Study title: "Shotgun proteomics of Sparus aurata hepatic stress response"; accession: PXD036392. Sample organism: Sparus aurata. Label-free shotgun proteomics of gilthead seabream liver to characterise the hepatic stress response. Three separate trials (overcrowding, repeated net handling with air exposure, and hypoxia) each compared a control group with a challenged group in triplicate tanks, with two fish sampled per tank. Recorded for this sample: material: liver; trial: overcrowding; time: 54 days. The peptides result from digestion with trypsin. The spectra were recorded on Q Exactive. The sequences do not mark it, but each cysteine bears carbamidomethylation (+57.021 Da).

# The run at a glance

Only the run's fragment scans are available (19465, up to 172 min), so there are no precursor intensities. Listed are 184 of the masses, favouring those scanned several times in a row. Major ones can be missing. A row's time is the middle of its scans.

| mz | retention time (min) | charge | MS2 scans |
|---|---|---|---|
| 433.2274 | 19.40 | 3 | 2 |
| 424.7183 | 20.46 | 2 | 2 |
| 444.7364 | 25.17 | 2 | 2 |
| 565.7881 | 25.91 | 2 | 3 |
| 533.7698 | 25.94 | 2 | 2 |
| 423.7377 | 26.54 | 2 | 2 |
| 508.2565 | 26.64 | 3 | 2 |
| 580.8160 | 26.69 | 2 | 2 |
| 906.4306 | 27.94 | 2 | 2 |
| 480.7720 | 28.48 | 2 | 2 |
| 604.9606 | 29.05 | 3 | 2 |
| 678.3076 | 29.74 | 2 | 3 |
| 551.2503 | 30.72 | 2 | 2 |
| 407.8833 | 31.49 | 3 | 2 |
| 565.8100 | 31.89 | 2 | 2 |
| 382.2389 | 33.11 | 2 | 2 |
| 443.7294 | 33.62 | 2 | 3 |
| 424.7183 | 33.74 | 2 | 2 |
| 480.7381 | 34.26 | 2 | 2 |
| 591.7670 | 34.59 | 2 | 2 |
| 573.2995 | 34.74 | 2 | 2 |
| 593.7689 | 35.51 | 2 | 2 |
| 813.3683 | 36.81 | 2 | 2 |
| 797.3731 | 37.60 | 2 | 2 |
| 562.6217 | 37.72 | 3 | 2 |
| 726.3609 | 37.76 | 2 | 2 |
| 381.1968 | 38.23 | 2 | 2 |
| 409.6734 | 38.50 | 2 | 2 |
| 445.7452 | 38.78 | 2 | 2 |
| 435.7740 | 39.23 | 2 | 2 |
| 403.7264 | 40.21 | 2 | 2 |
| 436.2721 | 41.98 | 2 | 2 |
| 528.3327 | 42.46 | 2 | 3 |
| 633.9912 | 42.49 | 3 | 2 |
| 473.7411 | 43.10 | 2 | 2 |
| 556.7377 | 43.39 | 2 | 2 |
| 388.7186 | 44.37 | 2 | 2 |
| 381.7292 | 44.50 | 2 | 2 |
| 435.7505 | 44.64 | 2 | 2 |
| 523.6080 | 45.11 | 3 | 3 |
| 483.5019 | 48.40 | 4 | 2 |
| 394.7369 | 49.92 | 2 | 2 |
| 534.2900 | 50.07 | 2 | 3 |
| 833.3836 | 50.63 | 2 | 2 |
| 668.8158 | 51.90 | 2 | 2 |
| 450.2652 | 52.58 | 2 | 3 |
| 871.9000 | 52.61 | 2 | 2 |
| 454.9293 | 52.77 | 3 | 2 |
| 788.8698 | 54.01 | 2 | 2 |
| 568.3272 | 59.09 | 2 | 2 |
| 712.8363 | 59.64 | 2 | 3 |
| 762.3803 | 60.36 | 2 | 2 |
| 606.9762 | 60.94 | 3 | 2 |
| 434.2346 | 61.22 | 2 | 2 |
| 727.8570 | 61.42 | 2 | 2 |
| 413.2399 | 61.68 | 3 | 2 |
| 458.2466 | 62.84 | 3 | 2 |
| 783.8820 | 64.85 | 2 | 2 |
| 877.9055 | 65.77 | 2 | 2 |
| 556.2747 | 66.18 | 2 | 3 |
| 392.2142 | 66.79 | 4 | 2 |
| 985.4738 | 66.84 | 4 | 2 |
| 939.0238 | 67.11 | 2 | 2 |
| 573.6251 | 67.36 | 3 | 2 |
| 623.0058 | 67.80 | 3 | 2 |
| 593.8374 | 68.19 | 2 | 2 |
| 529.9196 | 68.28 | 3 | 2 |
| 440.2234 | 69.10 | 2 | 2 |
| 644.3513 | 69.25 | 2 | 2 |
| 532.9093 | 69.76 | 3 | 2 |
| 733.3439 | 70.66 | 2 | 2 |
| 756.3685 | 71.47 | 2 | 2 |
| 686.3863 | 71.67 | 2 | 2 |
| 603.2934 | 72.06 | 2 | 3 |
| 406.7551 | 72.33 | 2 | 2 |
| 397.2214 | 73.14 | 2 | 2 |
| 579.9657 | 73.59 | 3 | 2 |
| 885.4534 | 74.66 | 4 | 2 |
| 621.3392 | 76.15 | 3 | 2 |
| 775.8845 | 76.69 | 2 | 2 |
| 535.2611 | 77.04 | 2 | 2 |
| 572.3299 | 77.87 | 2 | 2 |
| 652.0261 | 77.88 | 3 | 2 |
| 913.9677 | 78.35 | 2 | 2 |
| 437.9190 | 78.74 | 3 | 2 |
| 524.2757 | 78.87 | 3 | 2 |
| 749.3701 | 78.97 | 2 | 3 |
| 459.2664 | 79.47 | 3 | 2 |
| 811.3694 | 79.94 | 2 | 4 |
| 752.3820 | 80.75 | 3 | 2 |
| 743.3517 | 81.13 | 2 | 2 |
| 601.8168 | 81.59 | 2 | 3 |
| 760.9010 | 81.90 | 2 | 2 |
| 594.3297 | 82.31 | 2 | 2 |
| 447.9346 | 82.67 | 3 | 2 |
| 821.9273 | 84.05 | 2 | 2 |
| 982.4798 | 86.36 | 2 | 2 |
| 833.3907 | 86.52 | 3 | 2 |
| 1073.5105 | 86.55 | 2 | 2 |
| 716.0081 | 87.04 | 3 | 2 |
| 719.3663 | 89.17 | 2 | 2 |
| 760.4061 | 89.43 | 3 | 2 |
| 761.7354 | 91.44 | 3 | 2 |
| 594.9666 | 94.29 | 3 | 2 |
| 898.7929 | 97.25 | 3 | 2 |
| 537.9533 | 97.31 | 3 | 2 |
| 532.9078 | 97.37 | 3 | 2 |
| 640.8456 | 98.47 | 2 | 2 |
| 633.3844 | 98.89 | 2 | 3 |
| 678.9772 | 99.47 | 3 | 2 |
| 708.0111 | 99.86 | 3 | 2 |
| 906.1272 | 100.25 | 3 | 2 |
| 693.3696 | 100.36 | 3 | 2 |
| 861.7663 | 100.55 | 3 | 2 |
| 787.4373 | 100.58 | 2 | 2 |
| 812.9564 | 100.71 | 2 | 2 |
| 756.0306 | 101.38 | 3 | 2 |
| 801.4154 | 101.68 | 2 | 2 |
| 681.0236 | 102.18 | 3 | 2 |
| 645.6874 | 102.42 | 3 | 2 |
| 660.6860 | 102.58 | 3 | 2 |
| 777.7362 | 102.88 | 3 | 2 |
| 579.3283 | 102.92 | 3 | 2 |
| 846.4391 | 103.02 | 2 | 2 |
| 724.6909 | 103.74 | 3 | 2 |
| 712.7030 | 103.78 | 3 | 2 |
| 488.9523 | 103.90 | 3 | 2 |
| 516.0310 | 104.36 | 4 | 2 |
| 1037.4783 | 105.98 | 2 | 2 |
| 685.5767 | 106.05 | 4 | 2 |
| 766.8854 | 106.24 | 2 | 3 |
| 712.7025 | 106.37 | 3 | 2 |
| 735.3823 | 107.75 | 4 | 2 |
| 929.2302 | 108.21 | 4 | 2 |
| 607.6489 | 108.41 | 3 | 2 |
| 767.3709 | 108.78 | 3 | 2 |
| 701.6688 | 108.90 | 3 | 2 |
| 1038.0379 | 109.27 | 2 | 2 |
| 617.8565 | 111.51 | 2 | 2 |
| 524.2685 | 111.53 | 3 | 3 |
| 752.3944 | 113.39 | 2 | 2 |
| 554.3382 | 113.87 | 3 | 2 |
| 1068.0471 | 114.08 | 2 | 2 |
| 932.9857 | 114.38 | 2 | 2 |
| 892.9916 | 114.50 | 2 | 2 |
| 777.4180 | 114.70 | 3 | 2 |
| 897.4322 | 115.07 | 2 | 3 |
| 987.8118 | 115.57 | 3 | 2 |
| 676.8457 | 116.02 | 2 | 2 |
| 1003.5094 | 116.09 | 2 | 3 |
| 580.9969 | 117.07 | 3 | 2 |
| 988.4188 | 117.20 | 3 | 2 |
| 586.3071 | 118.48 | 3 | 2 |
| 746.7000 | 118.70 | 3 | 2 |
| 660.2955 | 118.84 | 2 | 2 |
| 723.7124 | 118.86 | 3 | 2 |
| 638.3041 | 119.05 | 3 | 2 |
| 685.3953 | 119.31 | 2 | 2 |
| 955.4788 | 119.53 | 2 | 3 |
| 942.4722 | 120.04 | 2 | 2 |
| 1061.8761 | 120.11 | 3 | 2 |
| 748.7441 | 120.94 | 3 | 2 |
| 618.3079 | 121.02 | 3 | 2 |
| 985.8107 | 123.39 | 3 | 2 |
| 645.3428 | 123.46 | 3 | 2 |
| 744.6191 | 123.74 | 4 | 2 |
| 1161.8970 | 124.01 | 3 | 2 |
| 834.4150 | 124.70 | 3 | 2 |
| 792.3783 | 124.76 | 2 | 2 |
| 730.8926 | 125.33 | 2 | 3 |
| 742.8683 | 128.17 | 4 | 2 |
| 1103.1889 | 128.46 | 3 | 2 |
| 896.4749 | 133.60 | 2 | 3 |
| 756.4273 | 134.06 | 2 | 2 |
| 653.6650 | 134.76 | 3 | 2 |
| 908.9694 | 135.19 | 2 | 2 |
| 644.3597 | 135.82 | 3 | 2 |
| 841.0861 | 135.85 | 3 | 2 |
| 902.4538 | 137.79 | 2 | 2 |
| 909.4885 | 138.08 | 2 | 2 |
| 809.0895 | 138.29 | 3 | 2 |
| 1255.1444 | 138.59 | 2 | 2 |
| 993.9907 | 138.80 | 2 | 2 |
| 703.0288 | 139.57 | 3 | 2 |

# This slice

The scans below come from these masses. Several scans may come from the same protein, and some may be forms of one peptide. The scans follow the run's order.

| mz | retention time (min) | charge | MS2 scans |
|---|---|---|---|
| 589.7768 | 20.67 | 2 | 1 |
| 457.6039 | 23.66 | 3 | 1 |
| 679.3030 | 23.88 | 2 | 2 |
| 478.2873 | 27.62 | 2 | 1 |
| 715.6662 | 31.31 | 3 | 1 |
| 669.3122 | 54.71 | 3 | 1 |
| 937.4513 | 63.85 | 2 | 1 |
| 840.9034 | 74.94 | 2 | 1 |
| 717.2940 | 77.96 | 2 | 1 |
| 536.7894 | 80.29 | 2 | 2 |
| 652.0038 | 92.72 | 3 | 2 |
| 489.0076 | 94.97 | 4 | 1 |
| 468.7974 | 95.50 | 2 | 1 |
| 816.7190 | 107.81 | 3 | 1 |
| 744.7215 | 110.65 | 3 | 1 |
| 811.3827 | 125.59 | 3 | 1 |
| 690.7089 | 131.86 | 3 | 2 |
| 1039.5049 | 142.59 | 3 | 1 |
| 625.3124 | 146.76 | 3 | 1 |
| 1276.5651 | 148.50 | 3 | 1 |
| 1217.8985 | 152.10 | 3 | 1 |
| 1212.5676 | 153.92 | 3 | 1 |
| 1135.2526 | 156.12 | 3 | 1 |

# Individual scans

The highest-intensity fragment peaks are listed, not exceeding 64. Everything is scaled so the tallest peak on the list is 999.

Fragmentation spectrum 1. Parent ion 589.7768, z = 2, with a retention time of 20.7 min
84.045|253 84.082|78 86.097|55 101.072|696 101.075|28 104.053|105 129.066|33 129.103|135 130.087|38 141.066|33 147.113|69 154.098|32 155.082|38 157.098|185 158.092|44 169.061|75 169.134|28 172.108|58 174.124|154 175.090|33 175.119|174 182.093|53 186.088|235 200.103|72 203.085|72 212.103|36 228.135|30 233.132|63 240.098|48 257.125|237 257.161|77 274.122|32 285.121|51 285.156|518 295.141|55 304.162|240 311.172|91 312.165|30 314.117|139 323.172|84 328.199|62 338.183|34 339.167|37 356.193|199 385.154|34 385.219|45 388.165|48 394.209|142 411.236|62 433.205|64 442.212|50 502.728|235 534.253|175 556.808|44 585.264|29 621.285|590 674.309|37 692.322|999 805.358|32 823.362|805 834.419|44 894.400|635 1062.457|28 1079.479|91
Leading candidate: VGQAMASTEER (99%)
Matched peaks: y1 = 175.119; y2 = 304.162; y3 = 433.205; y4 = 534.253; y5 = 621.285; y6 = 692.322; y7 = 823.362; y8 = 894.400; y10 = 1079.479; b2 = 157.098; b3 = 285.156; b4 = 356.193; y1-NH3 = 158.092; y6-H2O = 674.309; y7-H2O = 805.358; y9-H2O++ = 502.728; y10-NH3 = 1062.457; b4-H2O = 338.183; b4-NH3 = 339.167; a2 = 129.103; a3 = 257.161; a4 = 328.199; QA-CO internal = 172.108; AM-CO internal = 175.090; GQ internal = 186.088; QA internal = 200.103; AM internal = 203.085; GQA internal = 257.125; AMA internal = 274.122; GQAM internal = 388.165; E-H2O immonium = 84.045; Q immonium = 101.072; M immonium = 104.053

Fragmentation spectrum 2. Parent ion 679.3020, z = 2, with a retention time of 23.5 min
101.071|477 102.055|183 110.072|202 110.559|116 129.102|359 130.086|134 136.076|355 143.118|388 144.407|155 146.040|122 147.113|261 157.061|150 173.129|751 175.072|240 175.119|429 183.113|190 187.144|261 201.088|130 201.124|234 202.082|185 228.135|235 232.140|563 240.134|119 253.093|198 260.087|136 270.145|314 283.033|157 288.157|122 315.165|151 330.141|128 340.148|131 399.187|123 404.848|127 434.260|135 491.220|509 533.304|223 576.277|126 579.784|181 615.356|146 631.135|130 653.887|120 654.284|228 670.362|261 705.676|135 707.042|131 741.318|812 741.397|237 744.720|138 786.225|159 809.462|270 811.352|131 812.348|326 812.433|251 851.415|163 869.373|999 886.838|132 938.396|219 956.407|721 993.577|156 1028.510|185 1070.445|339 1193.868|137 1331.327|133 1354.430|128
Leading candidate: SSLNSGASYSGN(deam)GR (98%)
Matched peaks: y1 = 175.119; y2 = 232.140; y5 = 491.220; y6 = 654.284; y7 = 741.318; y8 = 812.348; y9 = 869.373; y10 = 956.407; y11 = 1070.445; b2 = 175.072; b3 = 288.157; y3-NH3 = 330.141; y10-H2O = 938.396; b2-H2O = 157.061; b3-H2O = 270.145; SL-CO internal = 173.129; SL-H2O internal = 183.113; SL internal = 201.124; NS internal = 202.082; LN internal = 228.135; SGN(deam) internal = 260.087; SLN internal = 315.165; Y immonium = 136.076

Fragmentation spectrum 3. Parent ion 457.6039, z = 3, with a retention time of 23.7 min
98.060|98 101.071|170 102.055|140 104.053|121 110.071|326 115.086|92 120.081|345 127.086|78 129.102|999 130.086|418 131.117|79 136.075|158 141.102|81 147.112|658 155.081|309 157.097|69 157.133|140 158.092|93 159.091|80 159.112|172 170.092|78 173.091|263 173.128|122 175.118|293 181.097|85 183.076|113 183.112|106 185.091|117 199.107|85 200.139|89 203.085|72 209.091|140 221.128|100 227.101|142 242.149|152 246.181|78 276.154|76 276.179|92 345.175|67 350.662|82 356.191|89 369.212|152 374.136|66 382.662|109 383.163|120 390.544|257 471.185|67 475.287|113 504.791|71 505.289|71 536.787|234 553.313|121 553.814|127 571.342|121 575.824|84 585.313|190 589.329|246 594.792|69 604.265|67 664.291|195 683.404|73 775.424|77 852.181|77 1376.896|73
Leading candidate: KKEPLSVNLQSK (99%)
Matched peaks: y1 = 147.112; y4 = 475.287; y5 = 589.329; y7 = 775.424; b2++ = 129.102; b4++ = 242.149; b6 = 683.404; y1-NH3 = 130.086; y3-NH3 = 345.175; y3-NH3++ = 173.091; b3-NH3 = 369.212; NLQ internal = 356.191; Q immonium = 101.071; E immonium = 102.055

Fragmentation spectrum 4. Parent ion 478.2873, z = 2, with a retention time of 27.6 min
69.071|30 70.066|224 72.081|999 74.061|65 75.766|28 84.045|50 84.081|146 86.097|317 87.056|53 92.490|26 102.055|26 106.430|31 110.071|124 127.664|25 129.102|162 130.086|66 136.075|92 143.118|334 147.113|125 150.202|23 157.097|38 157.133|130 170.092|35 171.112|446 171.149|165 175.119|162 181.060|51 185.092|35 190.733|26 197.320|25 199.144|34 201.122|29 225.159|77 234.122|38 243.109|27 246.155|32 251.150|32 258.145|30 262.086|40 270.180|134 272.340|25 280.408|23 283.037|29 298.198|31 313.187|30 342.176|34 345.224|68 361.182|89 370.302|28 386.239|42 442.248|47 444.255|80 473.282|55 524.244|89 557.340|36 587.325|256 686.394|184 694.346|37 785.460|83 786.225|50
Leading candidate: VAVVNQVAR (99%)
Matched peaks: y1 = 175.119; y2 = 246.155; y3 = 345.224; y4 = 473.282; y5 = 587.325; y6 = 686.394; y7 = 785.460; b2 = 171.112; b3 = 270.180; a2 = 143.118; VV-CO internal = 171.149; VV internal = 199.144; NQ internal = 243.109; VVN internal = 313.187; VNQ internal = 342.176; V immonium = 72.081; Q-NH3 immonium = 84.045; N immonium = 87.056

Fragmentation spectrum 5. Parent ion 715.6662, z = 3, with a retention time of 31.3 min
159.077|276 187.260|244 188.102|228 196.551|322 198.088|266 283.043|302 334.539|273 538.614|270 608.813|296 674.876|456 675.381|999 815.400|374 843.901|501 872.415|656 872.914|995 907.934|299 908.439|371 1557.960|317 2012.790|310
Leading candidate: ASGDAGGGGGGGEGDNVGDREIIK (60%)
Matched peaks: y17++ = 815.400; y18++ = 843.901; y19++ = 872.415; y20++ = 907.934; b2 = 159.077; b3-H2O = 198.088; a3 = 188.102; y19++ M+1 = 872.914; y20++ M+1 = 908.439

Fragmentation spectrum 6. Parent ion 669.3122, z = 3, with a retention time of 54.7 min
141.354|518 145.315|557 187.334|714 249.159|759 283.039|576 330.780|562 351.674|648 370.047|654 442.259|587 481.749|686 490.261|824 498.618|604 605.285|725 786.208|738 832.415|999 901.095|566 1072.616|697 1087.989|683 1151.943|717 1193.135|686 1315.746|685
Leading candidate: AASMAQAEAQSQVQDEVSR (60%)
Matched peaks: y4 = 490.261; y5 = 605.285; y7 = 832.415

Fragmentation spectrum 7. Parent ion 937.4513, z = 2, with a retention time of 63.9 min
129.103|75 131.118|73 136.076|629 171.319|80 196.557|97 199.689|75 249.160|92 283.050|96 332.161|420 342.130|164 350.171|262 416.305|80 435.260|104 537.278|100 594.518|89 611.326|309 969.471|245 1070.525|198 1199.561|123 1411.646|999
Leading candidate: VSYIPDETASAEGPPAGGR (90%)
Matched peaks: y7 = 611.326; y11 = 969.471; y12 = 1070.525; y13 = 1199.561; y15 = 1411.646; b3 = 350.171; y6-NH3 = 537.278; b3-H2O = 332.161; PDE internal = 342.130; Y immonium = 136.076

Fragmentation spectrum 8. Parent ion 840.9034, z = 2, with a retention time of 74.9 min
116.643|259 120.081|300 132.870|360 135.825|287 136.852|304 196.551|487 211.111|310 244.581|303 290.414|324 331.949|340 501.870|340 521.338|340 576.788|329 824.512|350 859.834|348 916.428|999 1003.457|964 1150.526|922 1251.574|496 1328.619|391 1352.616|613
Leading candidate: AGSITTFSGEANLCPR (90%)
Matched peaks: y8 = 916.428; y9 = 1003.457; y10 = 1150.526; y11 = 1251.574; y12 = 1352.616; F immonium = 120.081

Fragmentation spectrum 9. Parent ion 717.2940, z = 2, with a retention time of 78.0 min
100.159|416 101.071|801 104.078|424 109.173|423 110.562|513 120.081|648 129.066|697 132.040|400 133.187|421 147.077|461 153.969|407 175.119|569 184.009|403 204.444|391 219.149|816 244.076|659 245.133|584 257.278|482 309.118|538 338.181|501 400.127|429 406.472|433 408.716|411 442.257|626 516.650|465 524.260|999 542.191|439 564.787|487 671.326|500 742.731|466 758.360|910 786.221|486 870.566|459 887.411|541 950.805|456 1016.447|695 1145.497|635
Leading candidate: ECQEESFWYR (99%)
Matched peaks: y1 = 175.119; y2 = 338.181; y3 = 524.260; y4 = 671.326; y5 = 758.360; y6 = 887.411; y7 = 1016.447; b3-H2O = 400.127; Q immonium = 101.071; F immonium = 120.081

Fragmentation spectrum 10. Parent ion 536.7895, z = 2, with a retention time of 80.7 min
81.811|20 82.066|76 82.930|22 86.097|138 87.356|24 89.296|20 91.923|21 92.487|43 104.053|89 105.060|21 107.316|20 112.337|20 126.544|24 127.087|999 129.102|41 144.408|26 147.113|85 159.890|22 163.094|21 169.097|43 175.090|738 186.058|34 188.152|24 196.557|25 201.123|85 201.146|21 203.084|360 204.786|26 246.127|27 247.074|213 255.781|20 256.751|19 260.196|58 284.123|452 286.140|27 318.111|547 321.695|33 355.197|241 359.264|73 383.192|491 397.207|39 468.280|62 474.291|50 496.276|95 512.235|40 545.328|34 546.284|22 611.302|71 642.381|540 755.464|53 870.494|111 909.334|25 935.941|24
Leading candidate: AMDLPADVIK (99%)
Matched peaks: y1 = 147.113; y2 = 260.196; y3 = 359.264; y4 = 474.291; y5 = 545.328; y6 = 642.381; y6++ = 321.695; y7 = 755.464; y8 = 870.494; b2 = 203.084; b3 = 318.111; y1-H2O = 129.102; a2 = 175.090; PA internal = 169.097; MD internal = 247.074; PAD internal = 284.123; ADV internal = 286.140; PADV internal = 383.192; DLPA internal = 397.207; PADVI internal = 496.276; L/I immonium = 86.097; M immonium = 104.053

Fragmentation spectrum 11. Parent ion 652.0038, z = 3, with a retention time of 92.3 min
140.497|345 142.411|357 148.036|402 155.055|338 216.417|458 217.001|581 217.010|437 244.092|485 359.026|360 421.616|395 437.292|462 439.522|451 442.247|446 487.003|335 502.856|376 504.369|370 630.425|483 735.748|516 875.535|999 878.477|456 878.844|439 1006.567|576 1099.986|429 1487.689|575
Leading candidate: GGEM(ox)IETLTMGSTTLIRK (55%); else GGEMIETLTM(ox)GSTTLIRK (5%)
The site of the modification is ambiguous.
Matched peaks for the first candidate: y5 = 630.425; y8 = 875.535; y9 = 1006.567; b3 = 244.092

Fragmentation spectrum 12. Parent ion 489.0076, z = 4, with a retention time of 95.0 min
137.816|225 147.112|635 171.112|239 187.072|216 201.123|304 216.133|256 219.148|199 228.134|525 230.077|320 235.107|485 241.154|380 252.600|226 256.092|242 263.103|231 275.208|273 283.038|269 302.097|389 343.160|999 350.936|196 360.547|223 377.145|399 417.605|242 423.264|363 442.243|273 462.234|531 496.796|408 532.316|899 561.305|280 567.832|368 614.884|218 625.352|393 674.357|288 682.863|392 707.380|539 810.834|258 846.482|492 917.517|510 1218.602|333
Leading candidate: none found

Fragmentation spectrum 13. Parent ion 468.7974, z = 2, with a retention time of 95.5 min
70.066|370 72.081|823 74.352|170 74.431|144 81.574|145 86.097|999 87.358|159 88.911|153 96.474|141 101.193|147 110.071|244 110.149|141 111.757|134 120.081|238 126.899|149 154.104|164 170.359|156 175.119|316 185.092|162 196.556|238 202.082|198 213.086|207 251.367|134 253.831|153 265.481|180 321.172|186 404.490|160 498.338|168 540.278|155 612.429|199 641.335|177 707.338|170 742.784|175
Leading candidate: DPIIIPLR (90%)
Matched peaks: y1 = 175.119; y4 = 498.338; b2 = 213.086; a2 = 185.092; P immonium = 70.066; L/I immonium = 86.097

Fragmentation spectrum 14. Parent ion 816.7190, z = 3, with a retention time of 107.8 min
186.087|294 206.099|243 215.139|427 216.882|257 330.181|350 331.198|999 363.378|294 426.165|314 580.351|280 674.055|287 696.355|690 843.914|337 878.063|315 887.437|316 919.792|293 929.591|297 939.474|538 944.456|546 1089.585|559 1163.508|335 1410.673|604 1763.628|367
Leading candidate: GVDDLDFYIGDEAVDKPTYSTK (60%)
Matched peaks: y6 = 696.355; y8 = 939.474; y13 = 1410.673; y15++ = 843.914; DFY internal = 426.165

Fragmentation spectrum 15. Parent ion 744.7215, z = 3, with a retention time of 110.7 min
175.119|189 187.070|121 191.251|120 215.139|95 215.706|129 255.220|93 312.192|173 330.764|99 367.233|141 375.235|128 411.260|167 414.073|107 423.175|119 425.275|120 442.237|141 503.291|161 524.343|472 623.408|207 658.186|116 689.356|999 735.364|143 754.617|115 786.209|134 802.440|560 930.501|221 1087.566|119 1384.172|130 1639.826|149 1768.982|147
Leading candidate: VPTLIVYGDQDTQLGEQSLR (90%)
Matched peaks: y1 = 175.119; y3 = 375.235; y4 = 503.291; y6 = 689.356; y7 = 802.440; y8 = 930.501; b4 = 411.260; b5 = 524.343; b6 = 623.408; GE internal = 187.070; TL internal = 215.139; PTL internal = 312.192; PTLI internal = 425.275

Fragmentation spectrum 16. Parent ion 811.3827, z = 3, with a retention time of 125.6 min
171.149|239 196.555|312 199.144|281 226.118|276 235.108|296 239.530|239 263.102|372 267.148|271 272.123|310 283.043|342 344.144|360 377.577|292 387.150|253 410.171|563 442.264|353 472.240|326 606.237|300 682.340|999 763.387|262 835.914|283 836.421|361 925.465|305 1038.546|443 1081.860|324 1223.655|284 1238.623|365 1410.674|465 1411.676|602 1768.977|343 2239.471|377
Leading candidate: GVDDLDFFIGDEAIDKPSYSTK (90%)
Matched peaks: y6 = 682.340; y8 = 925.465; y9 = 1038.546; y11 = 1238.623; y13 = 1410.674; y15++ = 835.914; b3 = 272.123; b4 = 387.150; DDL internal = 344.144; DFF internal = 410.171; y15++ M+1 = 836.421; y13 M+1 = 1411.676

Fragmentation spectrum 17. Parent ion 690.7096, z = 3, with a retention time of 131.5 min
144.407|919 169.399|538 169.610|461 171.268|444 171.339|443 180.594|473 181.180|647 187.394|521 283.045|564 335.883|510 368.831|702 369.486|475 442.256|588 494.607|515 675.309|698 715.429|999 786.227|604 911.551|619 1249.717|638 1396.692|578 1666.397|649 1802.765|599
Leading candidate: HPDEPVLLEEPVIAALAEK (60%)
Matched peaks: y7 = 715.429; y9 = 911.551; b6 = 675.309

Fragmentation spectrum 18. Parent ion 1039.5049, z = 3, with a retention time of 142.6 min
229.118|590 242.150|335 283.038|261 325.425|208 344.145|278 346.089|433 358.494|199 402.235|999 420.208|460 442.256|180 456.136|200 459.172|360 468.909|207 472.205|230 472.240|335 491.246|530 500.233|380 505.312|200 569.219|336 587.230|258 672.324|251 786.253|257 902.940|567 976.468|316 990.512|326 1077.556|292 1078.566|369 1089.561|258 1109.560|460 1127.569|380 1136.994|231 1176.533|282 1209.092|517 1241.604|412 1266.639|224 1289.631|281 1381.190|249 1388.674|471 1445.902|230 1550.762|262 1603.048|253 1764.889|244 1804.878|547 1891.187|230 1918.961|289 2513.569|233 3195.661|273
Leading candidate: GAIDDDIAEADIISTVEFNHSGELLATGDK (90%)
Matched peaks: y4 = 420.208; y5 = 491.246; y10 = 990.512; y11 = 1127.569; y12 = 1241.604; y13 = 1388.674; y17 = 1804.878; y17++ = 902.940; y23++ = 1209.092; b3 = 242.150; b5 = 472.205; b6 = 587.230; y11-H2O = 1109.560; b6-H2O = 569.219; IDD internal = 344.145; DDD internal = 346.089; IDDD internal = 459.172

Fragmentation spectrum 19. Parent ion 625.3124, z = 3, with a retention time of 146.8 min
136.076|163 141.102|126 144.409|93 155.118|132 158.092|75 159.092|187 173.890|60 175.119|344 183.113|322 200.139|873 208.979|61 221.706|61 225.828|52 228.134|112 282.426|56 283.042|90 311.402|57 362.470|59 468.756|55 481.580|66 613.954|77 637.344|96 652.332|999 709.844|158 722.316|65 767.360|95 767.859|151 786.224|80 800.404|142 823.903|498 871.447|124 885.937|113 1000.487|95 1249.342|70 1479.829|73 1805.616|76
Leading candidate: NILDDFREAYYWLR (99%)
Matched peaks: y1 = 175.119; y4 = 637.344; y5 = 800.404; y6 = 871.447; y7 = 1000.487; y9++ = 652.332; y10++ = 709.844; y11++ = 767.360; y12++ = 823.903; b2 = 228.134; y1-NH3 = 158.092; a2 = 200.139; Y immonium = 136.076; W immonium = 159.092; y11++ M+1 = 767.859

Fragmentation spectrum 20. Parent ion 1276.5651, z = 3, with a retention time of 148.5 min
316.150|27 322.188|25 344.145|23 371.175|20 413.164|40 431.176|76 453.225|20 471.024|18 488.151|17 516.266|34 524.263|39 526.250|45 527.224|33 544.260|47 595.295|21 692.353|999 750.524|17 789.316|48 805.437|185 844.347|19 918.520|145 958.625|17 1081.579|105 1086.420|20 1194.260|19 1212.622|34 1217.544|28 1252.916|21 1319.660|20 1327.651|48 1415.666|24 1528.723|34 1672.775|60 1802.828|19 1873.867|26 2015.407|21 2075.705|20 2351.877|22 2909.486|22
Leading candidate: SIDDLPEWNFDGSSTYQAEGSNSDMYLIPAAMFR (90%)
Matched peaks: y2 = 322.188; y3 = 453.225; y4 = 524.263; y5 = 595.295; y6 = 692.353; y7 = 805.437; y8 = 918.520; y9 = 1081.579; y10 = 1212.622; y11 = 1327.651; y13 = 1528.723; y15 = 1672.775; b3 = 316.150; b4 = 431.176; b5 = 544.260; b10 = 1217.544; b4-H2O = 413.164; b5-H2O = 526.250; a5 = 516.266; IDD internal = 344.145; PAAM internal = 371.175; PEWN internal = 527.224; PEWNFD internal = 789.316

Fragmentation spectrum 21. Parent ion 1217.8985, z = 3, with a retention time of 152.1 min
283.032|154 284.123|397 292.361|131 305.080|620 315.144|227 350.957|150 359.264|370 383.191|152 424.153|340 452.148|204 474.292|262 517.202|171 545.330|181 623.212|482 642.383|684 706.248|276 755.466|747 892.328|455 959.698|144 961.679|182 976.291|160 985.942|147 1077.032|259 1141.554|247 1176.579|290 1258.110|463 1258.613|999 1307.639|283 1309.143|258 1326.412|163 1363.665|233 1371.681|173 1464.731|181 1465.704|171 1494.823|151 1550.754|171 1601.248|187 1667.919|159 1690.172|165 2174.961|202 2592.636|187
Relative to scan 10, the neutral mass is about 2579.11 Da heavier. The peaks in common include scan 10's y3, y4, y5, y6 and y7.
Leading candidate: (ac)-M(ox)DFNGTWQVYAQENYEEFLRAMDLPADVIK (90%)
Matched peaks: y3 = 359.264; y4 = 474.292; y5 = 545.330; y6 = 642.383; y7 = 755.466; y18++ = 1077.032; y20++ = 1176.579; y21++ = 1258.110; y22++ = 1307.639; y23++ = 1371.681; b2 = 305.080; b3 = 452.148; b5 = 623.212; b6-H2O = 706.248; b7-H2O = 892.328; a3 = 424.153; PAD internal = 284.123; WQ internal = 315.144; PADV internal = 383.191; y21++ M+1 = 1258.613

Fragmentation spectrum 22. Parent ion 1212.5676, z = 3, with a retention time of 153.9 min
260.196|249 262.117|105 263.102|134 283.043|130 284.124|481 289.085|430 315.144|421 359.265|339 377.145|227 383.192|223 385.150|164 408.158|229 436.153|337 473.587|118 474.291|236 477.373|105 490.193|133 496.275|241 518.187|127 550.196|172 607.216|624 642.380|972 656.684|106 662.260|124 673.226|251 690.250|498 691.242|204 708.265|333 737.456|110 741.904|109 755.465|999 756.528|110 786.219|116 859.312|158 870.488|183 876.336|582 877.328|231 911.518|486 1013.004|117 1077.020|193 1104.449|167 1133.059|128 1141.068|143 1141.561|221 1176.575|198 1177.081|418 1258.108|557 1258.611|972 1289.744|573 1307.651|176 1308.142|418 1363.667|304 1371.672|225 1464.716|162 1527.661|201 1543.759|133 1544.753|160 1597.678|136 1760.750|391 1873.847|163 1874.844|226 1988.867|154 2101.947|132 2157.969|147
Relative to scan 21, this peptide measures about 15.99 Da lighter. Shared peaks include scan 21's y3, y4, y6, y7, y20++, y21++, y22++ and y23++. Moved by the same mass: scan 21's b2 to 289.085, b3 to 436.153, b5 to 607.216.
Leading candidate: (ac)-MDFNGTWQVYAQENYEEFLRAMDLPADVIK (99%)
Matched peaks: y2 = 260.196; y3 = 359.265; y4 = 474.291; y6 = 642.380; y7 = 755.465; y8 = 870.488; y19++ = 1141.068; y20++ = 1176.575; y21++ = 1258.108; y22++ = 1307.651; y23++ = 1371.672; y24++ = 1464.716; y26++ = 1543.759; b2 = 289.085; b3 = 436.153; b4 = 550.196; b5 = 607.216; b6 = 708.265; y7-H2O = 737.456; b6-H2O = 690.250; b6-NH3 = 691.242; b7-H2O = 876.336; b9-NH3 = 1104.449; a3 = 408.158; FN internal = 262.117; DF internal = 263.102; PAD internal = 284.124; WQ internal = 315.144; DFN internal = 377.145; PADV internal = 383.192; PADVI internal = 496.275; y19++ M+1 = 1141.561; y20++ M+1 = 1177.081; y21++ M+1 = 1258.611; y22++ M+1 = 1308.142

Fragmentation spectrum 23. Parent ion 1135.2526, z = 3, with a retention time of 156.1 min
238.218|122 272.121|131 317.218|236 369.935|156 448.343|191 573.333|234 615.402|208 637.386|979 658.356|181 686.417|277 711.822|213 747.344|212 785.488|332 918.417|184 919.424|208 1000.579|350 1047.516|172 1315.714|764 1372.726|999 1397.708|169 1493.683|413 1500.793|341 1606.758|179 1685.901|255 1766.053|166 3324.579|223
Leading candidate: AAGFDVDLEFLDEALIALQGPSMSQVLQQGLK (90%)
Matched peaks: y3 = 317.218; y5 = 573.333; y6 = 686.417; y7 = 785.488; y9 = 1000.579; y12 = 1315.714; y12++ = 658.356; y13 = 1372.726; y14 = 1500.793; b9 = 918.417; b14 = 1493.683; b15 = 1606.758; b9 M+1 = 919.424

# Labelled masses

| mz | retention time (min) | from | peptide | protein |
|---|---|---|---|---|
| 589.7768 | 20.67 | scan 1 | VGQAMASTEER | STT3A |
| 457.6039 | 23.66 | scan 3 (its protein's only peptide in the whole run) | KKEPLSVNLQSK | rsl1d1 (rests on one peptide) |
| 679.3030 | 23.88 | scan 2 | SSLNSGASYSGN(deam)GR | STT3B |
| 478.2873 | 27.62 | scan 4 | VAVVNQVAR | SPTBN1 |
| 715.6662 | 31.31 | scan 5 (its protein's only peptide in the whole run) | ASGDAGGGGGGGEGDNVGDREIIK (uncertain) | NRDC, if the peptide is right (rests on one peptide) |
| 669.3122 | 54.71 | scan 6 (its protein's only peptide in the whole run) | AASMAQAEAQSQVQDEVSR (uncertain) | chchd3a, if the peptide is right (rests on one peptide) |
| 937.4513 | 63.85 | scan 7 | VSYIPDETASAEGPPAGGR | IGF2BP3 |
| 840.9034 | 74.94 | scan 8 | AGSITTFSGEANLCPR | CRIP2 |
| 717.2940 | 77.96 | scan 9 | ECQEESFWYR | OCIAD2 |
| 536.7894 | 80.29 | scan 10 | AMDLPADVIK | a variant or close relative of Fatty acid-binding protein, liver-type (Q4QY75) |
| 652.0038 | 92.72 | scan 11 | GGEM(ox)IETLTMGSTTLIRK (uncertain) | Fatty acid-binding protein, liver-type (Q4QY75), if the peptide is right |
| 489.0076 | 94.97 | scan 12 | not assigned | - |
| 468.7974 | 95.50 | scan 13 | DPIIIPLR | IGF2BP3 |
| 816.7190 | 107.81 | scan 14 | GVDDLDFYIGDEAVDKPTYSTK (uncertain) | a variant or close relative of Uncharacterized protein (A0A671WX96), if the peptide is right |
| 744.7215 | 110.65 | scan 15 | VPTLIVYGDQDTQLGEQSLR | ABHD14B |
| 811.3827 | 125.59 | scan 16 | GVDDLDFFIGDEAIDKPSYSTK | Uncharacterized protein (A0A671WX96) |
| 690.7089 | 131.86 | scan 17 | HPDEPVLLEEPVIAALAEK (uncertain) | AKR1A1, if the peptide is right |
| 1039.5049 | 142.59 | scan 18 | GAIDDDIAEADIISTVEFNHSGELLATGDK | Serine/threonine-protein phosphatase 2A 55 kDa regulatory subunit B (A0A671XV86) |
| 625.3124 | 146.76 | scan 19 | NILDDFREAYYWLR | STT3B |
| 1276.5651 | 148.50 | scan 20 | SIDDLPEWNFDGSSTYQAEGSNSDMYLIPAAMFR | GLUL |
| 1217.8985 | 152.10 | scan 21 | (ac)-M(ox)DFNGTWQVYAQENYEEFLRAMDLPADVIK | a variant or close relative of Fatty acid-binding protein, liver-type (Q4QY75) |
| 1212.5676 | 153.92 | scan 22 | (ac)-MDFNGTWQVYAQENYEEFLRAMDLPADVIK | a variant or close relative of Fatty acid-binding protein, liver-type (Q4QY75) |
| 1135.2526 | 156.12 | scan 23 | AAGFDVDLEFLDEALIALQGPSMSQVLQQGLK | AMT |

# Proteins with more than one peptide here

- Scans 2 and 19: 2 peptides of Dolichyl-diphosphooligosaccharide--protein glycosyltransferase subunit STT3B (STT3B, A0A671VNG1). These scans cover residues 14-27 and 569-582 of its 885 residues.
- Scans 7 and 13: 2 peptides of Insulin-like growth factor 2 mRNA binding protein 3 (IGF2BP3, A0A671XXG4). These scans cover residues 151-169 and 191-198 of its 605 residues.
- Scans 10, 21 and 22: 2 peptides of Fatty acid-binding protein, liver-type (Q4QY75) or of its close relatives. Scan 11 may belong here too.